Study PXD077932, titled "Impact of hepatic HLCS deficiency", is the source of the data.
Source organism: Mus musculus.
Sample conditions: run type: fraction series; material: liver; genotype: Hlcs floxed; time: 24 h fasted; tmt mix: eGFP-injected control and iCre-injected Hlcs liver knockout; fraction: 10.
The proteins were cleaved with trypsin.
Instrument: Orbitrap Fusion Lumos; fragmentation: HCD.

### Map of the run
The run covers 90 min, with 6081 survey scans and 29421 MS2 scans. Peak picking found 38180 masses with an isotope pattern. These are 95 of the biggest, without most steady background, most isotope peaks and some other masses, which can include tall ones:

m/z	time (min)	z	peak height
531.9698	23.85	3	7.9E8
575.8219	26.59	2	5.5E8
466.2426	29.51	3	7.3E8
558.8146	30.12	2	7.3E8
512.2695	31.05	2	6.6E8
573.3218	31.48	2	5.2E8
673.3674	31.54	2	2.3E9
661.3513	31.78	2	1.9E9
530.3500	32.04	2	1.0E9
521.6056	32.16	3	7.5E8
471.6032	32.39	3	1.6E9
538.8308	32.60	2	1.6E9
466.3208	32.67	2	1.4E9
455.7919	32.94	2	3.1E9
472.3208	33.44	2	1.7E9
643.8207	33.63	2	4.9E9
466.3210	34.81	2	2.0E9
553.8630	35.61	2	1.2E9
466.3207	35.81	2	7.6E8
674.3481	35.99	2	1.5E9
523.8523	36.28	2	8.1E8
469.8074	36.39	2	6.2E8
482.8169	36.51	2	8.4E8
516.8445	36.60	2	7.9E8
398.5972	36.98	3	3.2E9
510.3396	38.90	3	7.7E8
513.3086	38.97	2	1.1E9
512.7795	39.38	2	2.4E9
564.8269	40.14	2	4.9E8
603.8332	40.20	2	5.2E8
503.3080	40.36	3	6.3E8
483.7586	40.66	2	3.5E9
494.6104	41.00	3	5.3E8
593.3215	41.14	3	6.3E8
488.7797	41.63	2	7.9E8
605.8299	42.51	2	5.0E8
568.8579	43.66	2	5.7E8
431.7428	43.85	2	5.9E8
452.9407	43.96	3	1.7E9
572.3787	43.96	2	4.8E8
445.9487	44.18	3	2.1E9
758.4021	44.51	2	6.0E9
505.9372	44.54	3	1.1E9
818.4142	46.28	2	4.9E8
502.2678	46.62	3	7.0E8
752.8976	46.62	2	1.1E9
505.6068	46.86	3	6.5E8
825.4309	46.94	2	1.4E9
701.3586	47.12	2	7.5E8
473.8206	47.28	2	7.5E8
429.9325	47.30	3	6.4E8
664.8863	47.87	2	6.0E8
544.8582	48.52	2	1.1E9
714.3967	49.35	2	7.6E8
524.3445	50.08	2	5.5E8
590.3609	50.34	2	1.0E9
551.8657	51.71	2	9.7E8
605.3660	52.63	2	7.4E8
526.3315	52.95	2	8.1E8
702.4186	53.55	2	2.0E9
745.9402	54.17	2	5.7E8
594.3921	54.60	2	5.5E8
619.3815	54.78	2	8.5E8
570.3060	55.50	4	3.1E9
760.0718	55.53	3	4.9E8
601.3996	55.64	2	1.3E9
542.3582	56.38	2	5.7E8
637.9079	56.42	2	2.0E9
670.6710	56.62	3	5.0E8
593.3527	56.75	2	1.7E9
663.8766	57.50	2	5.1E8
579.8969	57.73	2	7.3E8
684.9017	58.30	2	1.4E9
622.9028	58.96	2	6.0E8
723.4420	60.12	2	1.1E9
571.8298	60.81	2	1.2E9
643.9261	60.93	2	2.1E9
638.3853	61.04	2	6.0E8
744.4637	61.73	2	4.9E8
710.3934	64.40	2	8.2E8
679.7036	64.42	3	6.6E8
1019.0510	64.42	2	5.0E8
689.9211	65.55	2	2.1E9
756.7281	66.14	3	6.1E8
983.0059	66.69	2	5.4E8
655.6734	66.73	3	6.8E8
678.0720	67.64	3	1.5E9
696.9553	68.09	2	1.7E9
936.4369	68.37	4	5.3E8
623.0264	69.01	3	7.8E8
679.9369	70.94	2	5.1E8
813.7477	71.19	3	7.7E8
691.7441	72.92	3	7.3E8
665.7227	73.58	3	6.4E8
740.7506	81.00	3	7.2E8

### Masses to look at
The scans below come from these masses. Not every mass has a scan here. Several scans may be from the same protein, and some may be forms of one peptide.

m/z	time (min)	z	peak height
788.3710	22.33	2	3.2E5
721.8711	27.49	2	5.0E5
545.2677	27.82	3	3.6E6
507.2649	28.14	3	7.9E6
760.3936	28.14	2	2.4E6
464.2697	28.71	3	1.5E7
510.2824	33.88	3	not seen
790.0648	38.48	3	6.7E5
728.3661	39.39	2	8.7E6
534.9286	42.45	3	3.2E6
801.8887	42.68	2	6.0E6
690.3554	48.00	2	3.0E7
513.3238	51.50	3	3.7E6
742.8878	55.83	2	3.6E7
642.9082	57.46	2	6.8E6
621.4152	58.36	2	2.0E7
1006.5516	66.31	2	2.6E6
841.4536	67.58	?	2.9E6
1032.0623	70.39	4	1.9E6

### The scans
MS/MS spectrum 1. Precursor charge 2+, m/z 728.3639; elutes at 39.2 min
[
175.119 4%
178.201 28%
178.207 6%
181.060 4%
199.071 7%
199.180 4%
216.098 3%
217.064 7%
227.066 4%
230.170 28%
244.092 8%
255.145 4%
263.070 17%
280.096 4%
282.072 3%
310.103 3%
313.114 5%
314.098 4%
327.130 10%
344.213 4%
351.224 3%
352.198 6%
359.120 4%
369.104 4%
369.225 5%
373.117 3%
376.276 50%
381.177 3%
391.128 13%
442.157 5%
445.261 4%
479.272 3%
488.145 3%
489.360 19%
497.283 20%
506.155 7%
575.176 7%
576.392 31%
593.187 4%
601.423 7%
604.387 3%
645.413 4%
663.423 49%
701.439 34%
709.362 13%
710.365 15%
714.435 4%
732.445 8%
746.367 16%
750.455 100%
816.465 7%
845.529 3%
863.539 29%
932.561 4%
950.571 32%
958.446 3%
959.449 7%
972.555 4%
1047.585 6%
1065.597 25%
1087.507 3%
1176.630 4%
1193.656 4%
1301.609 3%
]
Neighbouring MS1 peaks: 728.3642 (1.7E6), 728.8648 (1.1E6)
Assignment: M[+15.9949]DQDSLSSSLK[+229.1629] (confidence 99%)
Protein: Squalene synthase (Fdft1, P53798)
Fragment matches:
ion	m/z
b2-CH4SO	199.071
int DQ-CO	216.098
tag ion	230.170
int DQ	244.092
b2	263.070
b3-CH4SO	327.130
int DQD	359.120
b3-H2O	373.117
y1	376.276
b3	391.128
b4-CH4SO	442.157
b4-H2O	488.145
y2	489.360
b4	506.155
b5-H2O	575.176
y3	576.392
b5	593.187
y4-H2O	645.413
y4	663.423
y5-H2O	732.445
y5	750.455
y6-H2O	845.529
y6	863.539
y7-H2O	932.561
y7	950.571
y8-H2O	1047.585
y8	1065.597
y9-NH3	1176.630
y9	1193.656

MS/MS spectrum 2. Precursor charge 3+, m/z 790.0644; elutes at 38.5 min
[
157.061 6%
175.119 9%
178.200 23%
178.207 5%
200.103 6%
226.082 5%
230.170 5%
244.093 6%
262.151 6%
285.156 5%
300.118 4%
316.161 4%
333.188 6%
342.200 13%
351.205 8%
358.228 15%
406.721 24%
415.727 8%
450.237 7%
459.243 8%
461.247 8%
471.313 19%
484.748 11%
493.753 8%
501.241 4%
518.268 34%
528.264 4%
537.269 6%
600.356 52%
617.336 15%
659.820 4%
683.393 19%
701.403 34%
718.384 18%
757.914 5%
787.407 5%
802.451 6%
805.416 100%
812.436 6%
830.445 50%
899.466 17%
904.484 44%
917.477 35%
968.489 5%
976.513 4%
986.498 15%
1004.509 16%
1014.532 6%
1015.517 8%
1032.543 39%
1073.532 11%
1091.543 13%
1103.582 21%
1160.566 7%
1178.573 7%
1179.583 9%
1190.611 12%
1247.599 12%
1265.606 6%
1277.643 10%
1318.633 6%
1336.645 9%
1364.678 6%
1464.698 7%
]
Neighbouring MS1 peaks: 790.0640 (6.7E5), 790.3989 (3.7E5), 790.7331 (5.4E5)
Assignment: [+229.1629]-GALETESSSSSAQVSTVGQASR (confidence 99%)
Protein: Trinucleotide repeat-containing gene 6B protein (Tnrc6b, Q8BKI2)
Fragment matches:
ion	m/z
y1	175.119
int AQ	200.103
tag ion	230.170
y2	262.151
int VGQ	285.156
y3-NH3	316.161
y3	333.188
b2	358.228
y4	461.247
b3	471.313
y5-NH3	501.241
y5	518.268
b4	600.356
y6	617.336
b5-H2O	683.393
b5	701.403
y7	718.384
y8-H2O	787.407
a6	802.451
y8	805.416
b6-H2O	812.436
b6	830.445
b7-H2O	899.466
y9	904.484
b7	917.477
a8	976.513
b8-H2O	986.498
b8	1004.509
y10-H2O	1014.532
y10-NH3	1015.517
y10	1032.543
b9-H2O	1073.532
b9	1091.543
y11	1103.582
b10-H2O	1160.566
b10	1178.573
b10 13C	1179.583
y12	1190.611
b11-H2O	1247.599
b11	1265.606
y13	1277.643
b12-H2O	1318.633
b12	1336.645
y14	1364.678
b13	1464.698

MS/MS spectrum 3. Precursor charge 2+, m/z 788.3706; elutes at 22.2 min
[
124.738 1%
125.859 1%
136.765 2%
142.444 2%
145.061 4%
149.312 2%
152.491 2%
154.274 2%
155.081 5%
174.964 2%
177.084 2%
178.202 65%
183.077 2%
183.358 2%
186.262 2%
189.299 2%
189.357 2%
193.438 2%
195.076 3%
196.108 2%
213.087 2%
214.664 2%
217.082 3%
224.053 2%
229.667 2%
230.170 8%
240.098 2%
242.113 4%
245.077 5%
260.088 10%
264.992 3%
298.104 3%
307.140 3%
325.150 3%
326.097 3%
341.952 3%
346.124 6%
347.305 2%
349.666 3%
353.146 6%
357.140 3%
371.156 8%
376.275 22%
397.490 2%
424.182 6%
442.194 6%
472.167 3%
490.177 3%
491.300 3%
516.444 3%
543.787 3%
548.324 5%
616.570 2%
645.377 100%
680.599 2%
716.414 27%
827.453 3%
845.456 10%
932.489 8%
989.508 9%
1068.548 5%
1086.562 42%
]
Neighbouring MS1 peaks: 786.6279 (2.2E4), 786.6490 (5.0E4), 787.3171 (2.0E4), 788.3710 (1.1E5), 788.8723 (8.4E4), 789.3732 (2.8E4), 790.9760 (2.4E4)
Assignment: SGDETPGSEAPGDK[+229.1629] (confidence 99%)
Protein: Heterogeneous nuclear ribonucleoprotein U-like protein 2 (Hnrnpul2, Q00PI9)
Fragment matches:
ion	m/z
b2	145.061
int PG	155.081
int SE	217.082
tag ion	230.170
int PGS	242.113
int DE	245.077
b3	260.088
int DET	346.124
int PGSE	371.156
y1	376.275
int PGSEA	442.194
b5-H2O	472.167
b5	490.177
y2	491.300
y9++	543.787
y3	548.324
y4	645.377
y5	716.414
y6-H2O	827.453
y6	845.456
y7	932.489
y8	989.508
y9-H2O	1068.548
y9	1086.562

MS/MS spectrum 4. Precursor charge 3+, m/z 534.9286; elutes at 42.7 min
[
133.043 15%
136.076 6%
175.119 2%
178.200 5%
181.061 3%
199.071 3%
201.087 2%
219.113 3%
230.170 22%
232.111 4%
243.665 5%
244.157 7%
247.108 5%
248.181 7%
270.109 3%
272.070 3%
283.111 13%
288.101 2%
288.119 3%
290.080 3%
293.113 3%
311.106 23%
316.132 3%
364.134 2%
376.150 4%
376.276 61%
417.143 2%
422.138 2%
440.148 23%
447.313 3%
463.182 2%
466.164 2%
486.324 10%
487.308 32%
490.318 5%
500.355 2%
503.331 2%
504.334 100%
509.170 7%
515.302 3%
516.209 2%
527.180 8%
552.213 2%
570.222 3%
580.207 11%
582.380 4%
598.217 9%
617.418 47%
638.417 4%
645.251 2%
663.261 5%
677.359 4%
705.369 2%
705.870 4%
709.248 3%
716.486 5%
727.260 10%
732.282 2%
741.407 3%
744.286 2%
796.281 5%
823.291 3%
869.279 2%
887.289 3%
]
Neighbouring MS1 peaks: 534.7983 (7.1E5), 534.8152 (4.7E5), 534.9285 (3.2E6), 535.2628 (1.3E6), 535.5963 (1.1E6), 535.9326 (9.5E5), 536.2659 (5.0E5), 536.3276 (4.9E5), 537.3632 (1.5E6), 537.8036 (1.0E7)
Assignment: M[+15.9949]YESAEC[+57.0215]VIQK[+229.1629] (confidence 99%)
Protein: GTPase IMAP family member 4 (Gimap4, Q99JY3)
Fragment matches:
ion	m/z
C(cam) immonium	133.043
Y immonium	136.076
int AE	201.087
tag ion	230.170
y2-NH3++	244.157
b2-CH4SO	247.108
int ESA-H2O	270.109
int EC[+57.0215]-H2O	272.070
a2	283.111
int ESA	288.119
int EC[+57.0215]	290.080
int YE	293.113
b2	311.106
b3-CH4SO	376.150
y1	376.276
b3-H2O	422.138
b3	440.148
b4-CH4SO	463.182
y2-H2O	486.324
y2-NH3	487.308
y2	504.334
b4-H2O	509.170
b4	527.180
a5	570.222
b5-H2O	580.207
b5	598.217
y3	617.418
b6-CH4SO	663.261
b6-H2O	709.248
y4	716.486
b6	727.260
b7-CH4SO	823.291
b7-H2O	869.279
b7	887.289

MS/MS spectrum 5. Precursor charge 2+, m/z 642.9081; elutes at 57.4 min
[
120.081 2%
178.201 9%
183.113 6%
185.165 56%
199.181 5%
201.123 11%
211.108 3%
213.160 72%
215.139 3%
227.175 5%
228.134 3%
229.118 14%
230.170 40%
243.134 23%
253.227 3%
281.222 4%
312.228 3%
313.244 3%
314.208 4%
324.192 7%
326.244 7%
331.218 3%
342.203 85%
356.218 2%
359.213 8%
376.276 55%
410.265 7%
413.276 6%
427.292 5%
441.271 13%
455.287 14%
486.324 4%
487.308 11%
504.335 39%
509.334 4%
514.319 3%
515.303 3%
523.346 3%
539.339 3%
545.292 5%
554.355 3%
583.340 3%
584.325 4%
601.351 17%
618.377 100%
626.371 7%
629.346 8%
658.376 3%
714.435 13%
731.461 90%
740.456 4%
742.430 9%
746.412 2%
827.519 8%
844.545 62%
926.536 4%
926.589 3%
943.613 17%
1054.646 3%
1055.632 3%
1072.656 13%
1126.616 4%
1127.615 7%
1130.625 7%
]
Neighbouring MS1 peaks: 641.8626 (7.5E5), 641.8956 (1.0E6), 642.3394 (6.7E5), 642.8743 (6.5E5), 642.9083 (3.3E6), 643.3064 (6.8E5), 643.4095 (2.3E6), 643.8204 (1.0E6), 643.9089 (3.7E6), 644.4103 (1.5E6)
Assignment: VLEVLLNQK[+229.1629] (confidence 99%)
Protein: Sushi domain-containing protein 2 (Susd2, Q9DBX3)
Fragment matches:
ion	m/z
a2	185.165
int LL-CO	199.181
int EV-CO	201.123
int EV-H2O	211.108
b2	213.160
int LE-CO	215.139
int LL	227.175
int LN	228.134
int EV	229.118
tag ion	230.170
int LE	243.134
a3	314.208
b3-H2O	324.192
int VLL	326.244
b3	342.203
y1	376.276
a4	413.276
b4	441.271
int LEVL	455.287
y2-H2O	486.324
y2-NH3	487.308
y2	504.335
b5	554.355
y3-NH3	601.351
y3	618.377
y4-NH3	714.435
y4	731.461
y5-NH3	827.519
y5	844.545
y6-NH3	926.589
y6	943.613
y7-H2O	1054.646
y7-NH3	1055.632
y7	1072.656

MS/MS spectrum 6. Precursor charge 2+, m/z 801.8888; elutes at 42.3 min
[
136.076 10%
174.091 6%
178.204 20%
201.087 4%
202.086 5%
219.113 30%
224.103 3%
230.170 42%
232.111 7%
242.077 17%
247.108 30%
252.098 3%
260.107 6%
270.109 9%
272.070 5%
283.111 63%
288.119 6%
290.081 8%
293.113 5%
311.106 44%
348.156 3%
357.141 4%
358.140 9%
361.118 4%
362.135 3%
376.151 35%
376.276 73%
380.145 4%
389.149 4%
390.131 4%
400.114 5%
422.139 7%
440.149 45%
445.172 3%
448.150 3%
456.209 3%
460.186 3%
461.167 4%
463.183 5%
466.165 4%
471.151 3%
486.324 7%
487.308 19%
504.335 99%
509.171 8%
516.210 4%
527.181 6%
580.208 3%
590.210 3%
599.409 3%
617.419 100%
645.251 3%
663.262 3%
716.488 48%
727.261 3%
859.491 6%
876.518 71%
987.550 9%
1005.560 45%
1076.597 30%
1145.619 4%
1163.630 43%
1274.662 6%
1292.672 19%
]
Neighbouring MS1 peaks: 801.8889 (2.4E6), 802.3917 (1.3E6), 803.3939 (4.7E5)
The same neutral mass as scan 4, in a different charge state and at about the same time. Shared peaks include that scan's b2, b3, b4, b6, y1, y2, y3 and y4.
Assignment: M[+15.9949]YESAEC[+57.0215]VIQK[+229.1629] (confidence 99%)
Protein: GTPase IMAP family member 4 (Gimap4, Q99JY3)
Fragment matches:
ion	m/z
Y immonium	136.076
int AE	201.087
tag ion	230.170
int C[+57.0215]V-CO	232.111
b2-CH4SO	247.108
int C[+57.0215]V	260.107
int ESA-H2O	270.109
int EC[+57.0215]-H2O	272.070
a2	283.111
int ESA	288.119
int EC[+57.0215]	290.081
int YE	293.113
b2	311.106
int AEC[+57.0215]	361.118
int YES-H2O	362.135
b3-CH4SO	376.151
y1	376.276
int YES	380.145
int EC[+57.0215]V	389.149
b3-H2O	422.139
b3	440.149
int SAEC[+57.0215]	448.150
int AEC[+57.0215]V	460.186
b4-CH4SO	463.183
y2-H2O	486.324
y2-NH3	487.308
y2	504.335
b4-H2O	509.171
b4	527.181
b5-H2O	580.208
y3-H2O	599.409
y3	617.419
b6-CH4SO	663.262
y4	716.488
b6	727.261
y5-NH3	859.491
y5	876.518
y6-H2O	987.550
y6	1005.560
y7	1076.597
y8-H2O	1145.619
y8	1163.630
y9-H2O	1274.662
y9	1292.672

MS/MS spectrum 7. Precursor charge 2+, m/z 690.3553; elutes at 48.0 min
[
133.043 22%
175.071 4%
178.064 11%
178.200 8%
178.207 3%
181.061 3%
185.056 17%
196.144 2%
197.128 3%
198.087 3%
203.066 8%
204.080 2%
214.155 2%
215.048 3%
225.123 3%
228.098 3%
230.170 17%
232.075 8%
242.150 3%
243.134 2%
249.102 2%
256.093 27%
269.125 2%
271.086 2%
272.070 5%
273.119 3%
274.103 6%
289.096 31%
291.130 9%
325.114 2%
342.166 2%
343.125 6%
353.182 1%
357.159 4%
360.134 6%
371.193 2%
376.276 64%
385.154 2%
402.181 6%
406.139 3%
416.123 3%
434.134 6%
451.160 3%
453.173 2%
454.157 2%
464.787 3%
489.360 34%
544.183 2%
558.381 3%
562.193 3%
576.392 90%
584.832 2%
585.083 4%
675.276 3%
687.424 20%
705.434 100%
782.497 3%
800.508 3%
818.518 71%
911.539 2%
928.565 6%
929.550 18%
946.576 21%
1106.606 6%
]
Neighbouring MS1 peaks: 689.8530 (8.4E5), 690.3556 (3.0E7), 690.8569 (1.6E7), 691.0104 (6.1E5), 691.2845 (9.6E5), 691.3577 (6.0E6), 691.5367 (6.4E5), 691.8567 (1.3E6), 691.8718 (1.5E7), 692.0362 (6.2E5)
Assignment: no confident match

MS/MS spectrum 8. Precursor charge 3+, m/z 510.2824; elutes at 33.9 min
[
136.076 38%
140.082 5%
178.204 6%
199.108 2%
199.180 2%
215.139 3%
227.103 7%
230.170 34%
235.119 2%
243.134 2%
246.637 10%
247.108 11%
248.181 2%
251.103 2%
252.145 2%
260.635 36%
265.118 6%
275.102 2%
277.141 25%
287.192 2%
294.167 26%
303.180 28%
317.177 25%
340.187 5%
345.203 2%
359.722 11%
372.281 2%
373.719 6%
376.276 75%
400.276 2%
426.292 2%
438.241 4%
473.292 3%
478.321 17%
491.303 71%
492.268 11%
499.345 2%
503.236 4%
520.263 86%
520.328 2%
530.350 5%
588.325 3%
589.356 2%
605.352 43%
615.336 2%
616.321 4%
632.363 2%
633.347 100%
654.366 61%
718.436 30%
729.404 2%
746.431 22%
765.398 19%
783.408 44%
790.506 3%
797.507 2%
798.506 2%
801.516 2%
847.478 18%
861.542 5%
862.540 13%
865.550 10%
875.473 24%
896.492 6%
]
Assignment: HRPELIEYDK[+229.1629] (confidence 99%)
Protein: Alpha-actinin-4 (Actn4, P57780)
Fragment matches:
ion	m/z
Y immonium	136.076
int PE-CO	199.108
int EL-CO	215.139
int PE	227.103
tag ion	230.170
int EL	243.134
b4++	260.635
b2-NH3	277.141
b2	294.167
b5++	317.177
int PEL	340.187
b6++	373.719
y1	376.276
b7++	438.241
y2-H2O	473.292
y2	491.303
a4	492.268
b4-NH3	503.236
b4	520.263
a5	605.352
b5-H2O	615.336
b5-NH3	616.321
b5	633.347
y3	654.366
a6	718.436
b6-NH3	729.404
b6	746.431
y4-H2O	765.398
y4	783.408
a7	847.478
b7	875.473
y5	896.492

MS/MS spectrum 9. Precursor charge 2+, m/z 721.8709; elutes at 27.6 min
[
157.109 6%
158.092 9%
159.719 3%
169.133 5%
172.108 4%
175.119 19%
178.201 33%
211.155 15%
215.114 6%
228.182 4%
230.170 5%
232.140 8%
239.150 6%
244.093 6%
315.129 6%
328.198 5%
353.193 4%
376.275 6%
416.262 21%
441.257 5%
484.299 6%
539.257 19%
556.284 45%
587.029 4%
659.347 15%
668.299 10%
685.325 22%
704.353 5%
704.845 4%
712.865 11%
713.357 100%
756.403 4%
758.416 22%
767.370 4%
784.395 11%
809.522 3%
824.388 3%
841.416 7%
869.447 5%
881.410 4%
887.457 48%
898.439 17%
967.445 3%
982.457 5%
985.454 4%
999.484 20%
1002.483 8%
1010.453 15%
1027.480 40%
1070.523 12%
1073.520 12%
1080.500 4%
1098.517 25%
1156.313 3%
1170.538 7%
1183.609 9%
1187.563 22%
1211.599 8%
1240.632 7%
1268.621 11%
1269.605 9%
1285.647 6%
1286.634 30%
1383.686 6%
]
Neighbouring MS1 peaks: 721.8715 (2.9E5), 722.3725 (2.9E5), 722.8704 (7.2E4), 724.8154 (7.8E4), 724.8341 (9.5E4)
Assignment: [+229.1629]-NPDEVGGEALGR (confidence 90%)
Protein: Hemoglobin subunit beta-2 (Hbb-b2, P02089) (or a close relative)
Fragment matches:
ion	m/z
y1-H2O	157.109
y1-NH3	158.092
y1	175.119
y2-NH3	215.114
tag ion	230.170
y2	232.140
int GGE	244.093
int GGEA	315.129
y3-NH3	328.198
y4	416.262
b2	441.257
b3-NH3	539.257
b3	556.284
y7	659.347
b4-NH3	668.299
b4	685.325
parent-H2O++	712.865
parent-NH3++	713.357
a5	756.403
y8	758.416
b5-NH3	767.370
b5	784.395
b6-NH3	824.388
b6	841.416
y9-H2O	869.447
b7-NH3	881.410
y9	887.457
b7	898.439
y10-NH3	985.454
a8	999.484
y10	1002.483
b8-NH3	1010.453
b8	1027.480
a9	1070.523
b9-H2O	1080.500
b9	1098.517
a10	1183.609
b10	1211.599
a11	1240.632
b11	1268.621

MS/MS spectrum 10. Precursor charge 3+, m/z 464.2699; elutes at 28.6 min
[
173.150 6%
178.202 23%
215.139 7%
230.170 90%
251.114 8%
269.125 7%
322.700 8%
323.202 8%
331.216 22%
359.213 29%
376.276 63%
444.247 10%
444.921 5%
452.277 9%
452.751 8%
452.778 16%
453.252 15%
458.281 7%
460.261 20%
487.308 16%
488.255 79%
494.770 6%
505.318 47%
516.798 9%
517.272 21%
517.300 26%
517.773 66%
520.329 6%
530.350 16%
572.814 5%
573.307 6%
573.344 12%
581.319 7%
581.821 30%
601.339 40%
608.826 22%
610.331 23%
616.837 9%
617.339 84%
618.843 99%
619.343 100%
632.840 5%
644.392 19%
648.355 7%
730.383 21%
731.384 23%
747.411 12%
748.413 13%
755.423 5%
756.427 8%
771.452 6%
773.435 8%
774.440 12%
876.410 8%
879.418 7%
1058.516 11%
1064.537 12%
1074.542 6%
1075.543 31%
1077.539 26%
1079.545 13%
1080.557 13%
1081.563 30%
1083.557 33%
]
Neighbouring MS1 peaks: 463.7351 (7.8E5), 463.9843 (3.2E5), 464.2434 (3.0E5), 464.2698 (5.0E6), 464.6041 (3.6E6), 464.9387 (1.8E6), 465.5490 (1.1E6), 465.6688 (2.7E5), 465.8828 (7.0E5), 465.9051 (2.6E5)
Assignment: [+229.1629]-EELEREK[+229.1629] (confidence 90%)
Protein: GTPase IMAP family member 4 (Gimap4, Q99JY3)
Fragment matches:
ion	m/z
tag ion	230.170
y3-NH3++	322.700
y3++	331.216
b1	359.213
y1	376.276
y5++	452.277
a2	460.261
y2-H2O	487.308
b2	488.255
y2	505.318
y6++	516.798
a3	573.344
b3	601.339
y3-NH3	644.392
b4	730.383
y4-NH3	773.435

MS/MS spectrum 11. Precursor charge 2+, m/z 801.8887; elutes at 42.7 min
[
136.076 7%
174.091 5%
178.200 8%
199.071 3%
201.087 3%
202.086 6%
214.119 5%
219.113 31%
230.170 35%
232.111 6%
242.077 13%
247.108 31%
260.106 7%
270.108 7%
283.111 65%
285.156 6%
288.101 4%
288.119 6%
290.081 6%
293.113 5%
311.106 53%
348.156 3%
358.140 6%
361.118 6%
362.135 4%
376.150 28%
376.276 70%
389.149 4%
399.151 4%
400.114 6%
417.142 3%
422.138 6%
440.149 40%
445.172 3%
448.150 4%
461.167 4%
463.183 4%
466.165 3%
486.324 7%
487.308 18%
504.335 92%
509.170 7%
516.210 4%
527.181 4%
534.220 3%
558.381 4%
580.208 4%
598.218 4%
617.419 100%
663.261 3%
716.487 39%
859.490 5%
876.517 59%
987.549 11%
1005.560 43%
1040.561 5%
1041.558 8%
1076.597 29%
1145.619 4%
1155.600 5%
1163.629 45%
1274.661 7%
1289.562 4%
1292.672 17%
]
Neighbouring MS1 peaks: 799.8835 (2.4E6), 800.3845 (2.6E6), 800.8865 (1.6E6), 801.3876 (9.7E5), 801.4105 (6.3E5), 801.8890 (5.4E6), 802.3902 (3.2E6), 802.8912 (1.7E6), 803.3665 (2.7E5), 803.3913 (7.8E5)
Same precursor as scan 6 and at about the same time. Recurring here: scan 6's y2, y3, y4, y5, y6, y7, y8 and y9.
Assignment: M[+15.9949]YESAEC[+57.0215]VIQK[+229.1629] (confidence 99%)
Protein: GTPase IMAP family member 4 (Gimap4, Q99JY3)
Fragment matches:
ion	m/z
Y immonium	136.076
int AE	201.087
tag ion	230.170
int C[+57.0215]V-CO	232.111
b2-CH4SO	247.108
int C[+57.0215]V	260.106
int ESA-H2O	270.108
a2	283.111
int ESA	288.119
int EC[+57.0215]	290.081
int YE	293.113
b2	311.106
int AEC[+57.0215]	361.118
b3-CH4SO	376.150
y1	376.276
int EC[+57.0215]V	389.149
b3-H2O	422.138
b3	440.149
int SAEC[+57.0215]	448.150
b4-CH4SO	463.183
y2-H2O	486.324
y2-NH3	487.308
y2	504.335
b4-H2O	509.170
b4	527.181
b5-CH4SO	534.220
b5-H2O	580.208
b5	598.218
y3	617.419
b6-CH4SO	663.261
y4	716.487
y5-NH3	859.490
y5	876.517
y6-H2O	987.549
y6	1005.560
y7	1076.597
y8-H2O	1145.619
y8	1163.629
y9-H2O	1274.661
y9	1292.672

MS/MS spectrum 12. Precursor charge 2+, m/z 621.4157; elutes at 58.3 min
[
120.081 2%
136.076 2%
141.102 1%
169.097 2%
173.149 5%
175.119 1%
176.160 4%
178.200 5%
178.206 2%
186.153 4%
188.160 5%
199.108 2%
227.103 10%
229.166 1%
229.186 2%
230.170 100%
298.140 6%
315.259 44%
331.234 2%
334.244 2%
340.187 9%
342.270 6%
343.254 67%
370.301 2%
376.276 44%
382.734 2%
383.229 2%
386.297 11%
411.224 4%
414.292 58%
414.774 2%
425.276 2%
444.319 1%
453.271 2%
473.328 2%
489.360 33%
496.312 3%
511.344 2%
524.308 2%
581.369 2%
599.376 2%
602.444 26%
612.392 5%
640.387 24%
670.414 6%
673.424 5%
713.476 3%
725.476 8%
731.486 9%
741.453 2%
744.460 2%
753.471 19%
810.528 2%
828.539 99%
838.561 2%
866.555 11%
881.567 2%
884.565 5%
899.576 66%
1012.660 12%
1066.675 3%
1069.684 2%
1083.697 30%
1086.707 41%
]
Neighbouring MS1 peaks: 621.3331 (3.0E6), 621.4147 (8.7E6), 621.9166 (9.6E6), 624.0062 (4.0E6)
Assignment: [+229.1629]-IAPEILK[+229.1629] (confidence 90%) or [+229.1629]-LAPEILK[+229.1629] (confidence 10%)
Mass alone cannot separate the I and L versions.
Protein: Bisphosphoglycerate mutase (Bpgm, P15327) (or a close relative)
Fragment matches under the best match:
ion	m/z
int AP-CO	141.102
int AP	169.097
int PE-CO	199.108
int PE	227.103
tag ion	230.170
int APE	298.140
a1	315.259
int PEI	340.187
b1	343.254
y1	376.276
a2	386.297
int APEI	411.224
b2	414.292
y5++	414.774
int PEIL	453.271
y2	489.360
b3	511.344
y3	602.444
a4	612.392
b4	640.387
y4-H2O	713.476
a5	725.476
y4	731.486
b5	753.471
y5-H2O	810.528
y5	828.539
a6	838.561
b6	866.555
y6-H2O	881.567
y6	899.576

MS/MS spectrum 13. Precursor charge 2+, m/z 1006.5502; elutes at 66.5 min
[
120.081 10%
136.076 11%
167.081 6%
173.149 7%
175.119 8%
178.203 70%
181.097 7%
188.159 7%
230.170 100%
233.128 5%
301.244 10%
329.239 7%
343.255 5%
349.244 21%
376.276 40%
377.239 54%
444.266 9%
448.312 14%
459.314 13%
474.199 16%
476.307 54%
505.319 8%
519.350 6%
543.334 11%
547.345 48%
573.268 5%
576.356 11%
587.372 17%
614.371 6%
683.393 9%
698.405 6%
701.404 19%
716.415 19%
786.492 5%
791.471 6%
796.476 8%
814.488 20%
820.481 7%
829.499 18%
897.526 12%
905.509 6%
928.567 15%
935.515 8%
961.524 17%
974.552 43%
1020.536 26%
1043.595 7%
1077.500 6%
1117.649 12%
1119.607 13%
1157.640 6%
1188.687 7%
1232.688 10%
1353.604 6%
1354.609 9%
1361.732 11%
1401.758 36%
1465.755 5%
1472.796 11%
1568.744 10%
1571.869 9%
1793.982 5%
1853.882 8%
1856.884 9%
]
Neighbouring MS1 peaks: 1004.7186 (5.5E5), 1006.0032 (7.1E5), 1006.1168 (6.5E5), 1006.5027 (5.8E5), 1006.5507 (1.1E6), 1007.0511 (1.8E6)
Assignment: [+229.1629]-FVAPFNDVIEQM[+15.9949]K[+229.1629] (confidence 99%)
Protein: BRCA1-associated protein (Brap, Q99MP8)
Fragment matches:
ion	m/z
F immonium	120.081
tag ion	230.170
a1	349.244
y1	376.276
b1	377.239
a2	448.312
y2-CH4SO	459.314
int PFND	474.199
b2	476.307
a3	519.350
b3	547.345
int PFNDV	573.268
y3-CH4SO	587.372
y4-CH4SO	716.415
b5	791.471
y5-CH4SO	829.499
b6	905.509
y6-CH4SO	928.567
y6-H2O	974.552
b7	1020.536
y7-CH4SO	1043.595
b8	1119.607
y8-CH4SO	1157.640
b9	1232.688
b10	1361.732
y10-CH4SO	1401.758
y10	1465.755
y11-CH4SO	1472.796
y12-CH4SO	1571.869

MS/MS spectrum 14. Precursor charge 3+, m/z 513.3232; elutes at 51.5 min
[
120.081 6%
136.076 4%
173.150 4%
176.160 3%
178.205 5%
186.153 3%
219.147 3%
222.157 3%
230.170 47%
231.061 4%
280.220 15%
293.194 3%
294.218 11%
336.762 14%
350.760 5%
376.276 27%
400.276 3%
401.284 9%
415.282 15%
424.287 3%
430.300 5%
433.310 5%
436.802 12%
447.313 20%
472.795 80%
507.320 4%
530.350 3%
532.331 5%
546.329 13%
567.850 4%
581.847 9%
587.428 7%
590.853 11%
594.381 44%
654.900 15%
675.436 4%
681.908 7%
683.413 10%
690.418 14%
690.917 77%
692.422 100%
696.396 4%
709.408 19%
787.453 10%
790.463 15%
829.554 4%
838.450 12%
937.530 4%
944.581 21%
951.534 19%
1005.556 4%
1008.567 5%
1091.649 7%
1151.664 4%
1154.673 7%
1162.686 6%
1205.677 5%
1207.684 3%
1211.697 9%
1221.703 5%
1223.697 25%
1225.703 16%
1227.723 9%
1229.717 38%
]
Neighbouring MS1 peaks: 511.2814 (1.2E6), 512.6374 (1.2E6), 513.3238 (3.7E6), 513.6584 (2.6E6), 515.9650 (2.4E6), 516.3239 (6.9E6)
Assignment: [+229.1629]-K[+229.1629]LEDFAK[+229.1629] (confidence 99%)
Protein: Squalene synthase (Fdft1, P53798)
Fragment matches:
ion	m/z
F immonium	120.081
tag ion	230.170
b1++	294.218
b2++	350.760
y1	376.276
b3++	415.282
y2	447.313
b4++	472.795
parent-H2O+++	507.320
b5++	546.329
b6++	581.847
b1	587.428
y3	594.381
y4	709.408
b3	829.554
y5	838.450
b4	944.581
y6	951.534
b5	1091.649
b6	1162.686

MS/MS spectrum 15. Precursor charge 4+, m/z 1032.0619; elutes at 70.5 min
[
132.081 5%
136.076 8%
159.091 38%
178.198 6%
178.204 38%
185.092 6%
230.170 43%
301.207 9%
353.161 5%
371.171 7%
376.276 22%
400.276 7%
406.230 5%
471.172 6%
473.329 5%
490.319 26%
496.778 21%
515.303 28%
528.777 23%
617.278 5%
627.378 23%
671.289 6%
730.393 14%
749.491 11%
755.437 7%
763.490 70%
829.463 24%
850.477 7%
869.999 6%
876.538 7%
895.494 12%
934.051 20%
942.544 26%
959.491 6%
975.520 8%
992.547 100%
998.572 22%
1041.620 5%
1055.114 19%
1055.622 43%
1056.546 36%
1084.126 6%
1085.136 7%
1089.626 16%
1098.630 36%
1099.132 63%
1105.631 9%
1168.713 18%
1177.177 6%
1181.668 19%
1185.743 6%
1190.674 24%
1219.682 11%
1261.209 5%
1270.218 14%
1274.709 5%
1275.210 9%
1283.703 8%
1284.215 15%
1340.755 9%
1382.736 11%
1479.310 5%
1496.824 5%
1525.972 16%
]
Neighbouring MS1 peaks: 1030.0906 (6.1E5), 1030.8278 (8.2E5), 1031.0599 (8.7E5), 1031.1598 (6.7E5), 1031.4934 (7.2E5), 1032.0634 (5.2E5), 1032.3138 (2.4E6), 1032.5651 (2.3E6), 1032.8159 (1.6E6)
Assignment: [+229.1629]-AVDQSVLLLK[+229.1629]PEDELSPSWIYNLPGM[+15.9949]QHNK[+229.1629] (confidence 99%)
Protein: Murinoglobulin-2 (Mug2, P28666)
Fragment matches:
ion	m/z
Y immonium	136.076
W immonium	159.091
int SP	185.092
tag ion	230.170
b1	301.207
int PSW-H2O	353.161
int PSW	371.171
y1	376.276
b2	400.276
int PEDE	471.172
y2	490.319
y7-CH4SO++	496.778
b3	515.303
y7++	528.777
y3	627.378
int PEDELS	671.289
b5	730.393
y4	755.437
b10++	763.490
b6	829.463
b12++	876.538
y6-CH4SO	895.494
b13++	934.051
b7	942.544
y6	959.491
y7-CH4SO	992.547
b14++	998.572
b15++	1055.114
b8	1055.622
y7	1056.546
b16-H2O++	1089.626
b16++	1098.630
b16++ 13C	1099.132
y8-CH4SO	1105.631
b9	1168.713
b18-H2O++	1181.668
b18++	1190.674
y9-CH4SO	1219.682
b19-H2O++	1274.709
b19-NH3++	1275.210
b19++	1283.703
b19++ 13C	1284.215
y10-CH4SO	1382.736
b10	1525.972

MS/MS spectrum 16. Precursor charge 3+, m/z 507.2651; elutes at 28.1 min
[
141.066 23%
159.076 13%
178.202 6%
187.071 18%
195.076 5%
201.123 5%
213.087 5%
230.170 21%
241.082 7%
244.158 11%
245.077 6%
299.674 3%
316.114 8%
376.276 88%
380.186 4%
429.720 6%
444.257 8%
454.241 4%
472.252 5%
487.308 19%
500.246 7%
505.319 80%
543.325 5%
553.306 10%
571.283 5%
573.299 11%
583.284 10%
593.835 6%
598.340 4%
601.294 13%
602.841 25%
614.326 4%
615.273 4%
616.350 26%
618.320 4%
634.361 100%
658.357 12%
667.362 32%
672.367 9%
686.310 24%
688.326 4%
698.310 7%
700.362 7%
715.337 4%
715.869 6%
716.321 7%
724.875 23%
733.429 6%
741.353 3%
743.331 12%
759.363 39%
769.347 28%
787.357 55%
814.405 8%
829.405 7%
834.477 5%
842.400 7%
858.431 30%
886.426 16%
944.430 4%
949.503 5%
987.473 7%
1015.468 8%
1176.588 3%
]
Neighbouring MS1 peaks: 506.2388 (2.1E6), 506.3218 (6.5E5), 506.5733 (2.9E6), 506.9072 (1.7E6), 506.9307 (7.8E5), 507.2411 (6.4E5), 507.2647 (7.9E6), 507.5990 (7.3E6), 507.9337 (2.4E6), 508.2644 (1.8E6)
Assignment: ADEVRDTVEEK[+229.1629] (confidence 99%)
Protein: BRCA1-associated protein (Brap, Q99MP8)
Fragment matches:
ion	m/z
a2	159.076
b2	187.071
int TV	201.123
tag ion	230.170
y2-H2O++	244.158
int DE	245.077
b3	316.114
y1	376.276
int VRDT	472.252
y2-H2O	487.308
int DEVR	500.246
y2	505.319
y7++	553.306
b5	571.283
y8-H2O++	593.835
y8++	602.841
y3-H2O	616.350
y3	634.361
y9-H2O++	658.357
y9++	667.362
b6	686.310
y10-H2O++	715.869
y10++	724.875
y4	733.429
a7	759.363
b7-H2O	769.347
b7	787.357
y5	834.477
a8	858.431
b8	886.426
y6	949.503
a9	987.473
b9	1015.468

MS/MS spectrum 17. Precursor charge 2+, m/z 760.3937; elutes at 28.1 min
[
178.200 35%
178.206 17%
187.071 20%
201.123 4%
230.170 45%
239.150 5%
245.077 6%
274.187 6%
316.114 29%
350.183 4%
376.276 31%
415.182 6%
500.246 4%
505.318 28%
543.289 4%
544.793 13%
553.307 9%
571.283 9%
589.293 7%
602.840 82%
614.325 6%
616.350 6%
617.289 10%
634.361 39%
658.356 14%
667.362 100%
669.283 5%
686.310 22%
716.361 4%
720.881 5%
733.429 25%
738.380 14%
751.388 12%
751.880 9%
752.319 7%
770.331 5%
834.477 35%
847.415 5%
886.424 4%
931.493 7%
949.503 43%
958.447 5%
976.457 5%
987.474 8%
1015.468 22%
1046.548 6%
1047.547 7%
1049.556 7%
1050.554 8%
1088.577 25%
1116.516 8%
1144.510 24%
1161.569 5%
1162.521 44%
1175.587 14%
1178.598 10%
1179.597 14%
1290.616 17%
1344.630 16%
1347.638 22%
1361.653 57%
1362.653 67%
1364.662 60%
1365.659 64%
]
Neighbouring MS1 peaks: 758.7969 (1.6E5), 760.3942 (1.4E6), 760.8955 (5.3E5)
Same neutral mass as scan 16, in a different charge state and at about the same time. Recurring here: that scan's y2, y3, y4, y5, y6, y7++, y8++ and y9++.
Assignment: ADEVRDTVEEK[+229.1629] (confidence 99%)
Protein: BRCA1-associated protein (Brap, Q99MP8)
Fragment matches:
ion	m/z
b2	187.071
int TV	201.123
tag ion	230.170
int DE	245.077
b3	316.114
y1	376.276
b4	415.182
int DEVR	500.246
y2	505.318
a5	543.289
y7-NH3++	544.793
y7++	553.307
b5	571.283
y8++	602.840
y3-H2O	616.350
y3	634.361
y9-H2O++	658.356
y9++	667.362
b6-NH3	669.283
b6	686.310
y10-NH3++	716.361
y4	733.429
parent-H2O++	751.388
parent-NH3++	751.880
b7-NH3	770.331
y5	834.477
b8	886.424
y6-H2O	931.493
y6	949.503
a9	987.474
b9	1015.468
y7-NH3	1088.577
a10	1116.516
b10	1144.510

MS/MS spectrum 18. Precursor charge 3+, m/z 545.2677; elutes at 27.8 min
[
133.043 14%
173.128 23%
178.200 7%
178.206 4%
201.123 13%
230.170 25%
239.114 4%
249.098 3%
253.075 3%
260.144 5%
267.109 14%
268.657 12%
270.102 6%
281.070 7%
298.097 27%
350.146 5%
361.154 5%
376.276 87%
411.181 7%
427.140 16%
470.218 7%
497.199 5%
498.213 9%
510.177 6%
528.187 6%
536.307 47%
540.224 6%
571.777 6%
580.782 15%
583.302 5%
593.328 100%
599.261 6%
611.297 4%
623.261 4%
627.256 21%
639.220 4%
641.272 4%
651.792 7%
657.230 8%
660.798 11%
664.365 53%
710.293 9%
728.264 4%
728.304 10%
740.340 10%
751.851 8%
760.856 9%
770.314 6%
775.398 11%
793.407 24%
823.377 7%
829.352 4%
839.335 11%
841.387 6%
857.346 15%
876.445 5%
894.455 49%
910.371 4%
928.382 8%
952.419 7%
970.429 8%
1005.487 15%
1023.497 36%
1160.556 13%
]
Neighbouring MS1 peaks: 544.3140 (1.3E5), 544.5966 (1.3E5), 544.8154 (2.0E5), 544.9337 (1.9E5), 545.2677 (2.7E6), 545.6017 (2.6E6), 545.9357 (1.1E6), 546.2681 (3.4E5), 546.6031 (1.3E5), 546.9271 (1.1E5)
Assignment: ISIC[+57.0215]HETEAGC[+57.0215]K[+229.1629] (confidence 99%)
Protein: Murinoglobulin-2 (Mug2, P28666)
Fragment matches:
ion	m/z
C(cam) immonium	133.043
a2	173.128
b2	201.123
tag ion	230.170
int HE-CO	239.114
int HE-H2O	249.098
y2-NH3++	260.144
int HE	267.109
y2++	268.657
int C[+57.0215]H-CO	270.102
int C[+57.0215]H	298.097
int SIC[+57.0215]	361.154
y1	376.276
int IC[+57.0215]H	411.181
int C[+57.0215]HE	427.140
int HETE	497.199
int SIC[+57.0215]H	498.213
int C[+57.0215]HET	528.187
y2	536.307
int IC[+57.0215]HE	540.224
y8-H2O++	571.777
y8++	580.782
a5	583.302
y3	593.328
b5	611.297
y9-H2O++	651.792
y9++	660.798
y4	664.365
b6	740.340
y11-H2O++	751.851
y11++	760.856
y5-H2O	775.398
y5	793.407
b7-H2O	823.377
b7	841.387
y6-H2O	876.445
y6	894.455
b8-H2O	952.419
b8	970.429
y7-H2O	1005.487
y7	1023.497
y8	1160.556

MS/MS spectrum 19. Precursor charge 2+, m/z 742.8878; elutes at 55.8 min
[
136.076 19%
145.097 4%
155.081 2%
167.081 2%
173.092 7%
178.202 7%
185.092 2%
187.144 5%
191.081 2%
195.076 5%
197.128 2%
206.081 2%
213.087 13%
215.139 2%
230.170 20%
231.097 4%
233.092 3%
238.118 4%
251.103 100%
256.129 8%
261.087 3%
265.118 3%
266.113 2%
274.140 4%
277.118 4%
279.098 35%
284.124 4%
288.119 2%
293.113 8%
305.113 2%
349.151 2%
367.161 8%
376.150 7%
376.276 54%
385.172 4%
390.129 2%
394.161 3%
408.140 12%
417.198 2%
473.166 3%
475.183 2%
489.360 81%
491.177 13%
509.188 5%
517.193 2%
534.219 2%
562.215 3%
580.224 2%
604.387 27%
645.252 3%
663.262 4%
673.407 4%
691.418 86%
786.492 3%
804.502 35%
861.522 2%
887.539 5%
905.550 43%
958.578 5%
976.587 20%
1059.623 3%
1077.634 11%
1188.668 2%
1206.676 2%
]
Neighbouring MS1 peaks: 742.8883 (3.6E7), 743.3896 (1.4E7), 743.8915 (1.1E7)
Assignment: DYETATLSDIK[+229.1629] (confidence 99%)
Protein: Alpha-actinin-4 (Actn4, P57780)
Fragment matches:
ion	m/z
Y immonium	136.076
int TA-CO	145.097
int TA-H2O	155.081
int TA	173.092
int TL-CO	187.144
int TL-H2O	197.128
int ET-H2O	213.087
int TL	215.139
tag ion	230.170
int ET	231.097
a2	251.103
int TAT-H2O	256.129
b2-H2O	261.087
int YE-CO	265.118
int TAT	274.140
b2	279.098
int YE	293.113
int YET-H2O	376.150
y1	376.276
b3-H2O	390.129
int YET	394.161
b3	408.140
int TLSD	417.198
y2	489.360
b4-H2O	491.177
b4	509.188
b5-H2O	562.215
b5	580.224
y3	604.387
b6-H2O	663.262
y4-H2O	673.407
y4	691.418
y5-H2O	786.492
y5	804.502
y6-H2O	887.539
y6	905.550
y7-H2O	958.578
y7	976.587
y8-H2O	1059.623
y8	1077.634
y9-H2O	1188.668
y9	1206.676

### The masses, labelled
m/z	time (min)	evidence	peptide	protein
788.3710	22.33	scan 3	SGDETPGSEAPGDK[+229.1629]	Hnrnpul2
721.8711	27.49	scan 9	[+229.1629]-NPDEVGGEALGR	Hbb-b2 (or a close relative)
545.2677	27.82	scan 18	ISIC[+57.0215]HETEAGC[+57.0215]K[+229.1629]	Mug2
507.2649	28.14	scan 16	ADEVRDTVEEK[+229.1629]	Brap
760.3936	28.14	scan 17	ADEVRDTVEEK[+229.1629]	Brap
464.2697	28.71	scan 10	[+229.1629]-EELEREK[+229.1629]	Gimap4
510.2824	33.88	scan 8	HRPELIEYDK[+229.1629]	Actn4
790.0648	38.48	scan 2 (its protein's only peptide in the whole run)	[+229.1629]-GALETESSSSSAQVSTVGQASR	Tnrc6b (rests on one peptide)
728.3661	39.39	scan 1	M[+15.9949]DQDSLSSSLK[+229.1629]	Fdft1
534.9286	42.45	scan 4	M[+15.9949]YESAEC[+57.0215]VIQK[+229.1629]	Gimap4
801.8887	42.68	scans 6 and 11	M[+15.9949]YESAEC[+57.0215]VIQK[+229.1629]	Gimap4
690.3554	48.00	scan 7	no label	-
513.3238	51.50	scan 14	[+229.1629]-K[+229.1629]LEDFAK[+229.1629]	Fdft1
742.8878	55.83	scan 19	DYETATLSDIK[+229.1629]	Actn4
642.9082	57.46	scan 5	VLEVLLNQK[+229.1629]	Susd2
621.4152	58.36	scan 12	[+229.1629]-IAPEILK[+229.1629]	Bpgm (or a close relative)
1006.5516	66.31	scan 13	[+229.1629]-FVAPFNDVIEQM[+15.9949]K[+229.1629]	Brap
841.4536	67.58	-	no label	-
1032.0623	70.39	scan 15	[+229.1629]-AVDQSVLLLK[+229.1629]PEDELSPSWIYNLPGM[+15.9949]QHNK[+229.1629]	Mug2

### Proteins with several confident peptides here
- Scans 1 and 14: 2 peptides of Squalene synthase (Fdft1, P53798). These scans cover residues 31-41 and 242-248 of its 416 residues.
- Scans 4, 6, 10 and 11: 2 peptides of GTPase IMAP family member 4 (Gimap4, Q99JY3). These scans cover residues 225-235 and 246-252 of its 328 residues.
- Scans 8 and 19: 2 peptides of Alpha-actinin-4 (Actn4, P57780). These scans cover residues 206-215 and 441-451 of its 912 residues.
- Scans 13, 16 and 17: 2 peptides of BRCA1-associated protein (Brap, Q99MP8). These scans cover residues 81-91 and 179-191 of its 591 residues.
- Scans 15 and 18: 2 peptides of Murinoglobulin-2 (Mug2, P28666). These scans cover residues 266-277 and 591-620 of its 1451 residues.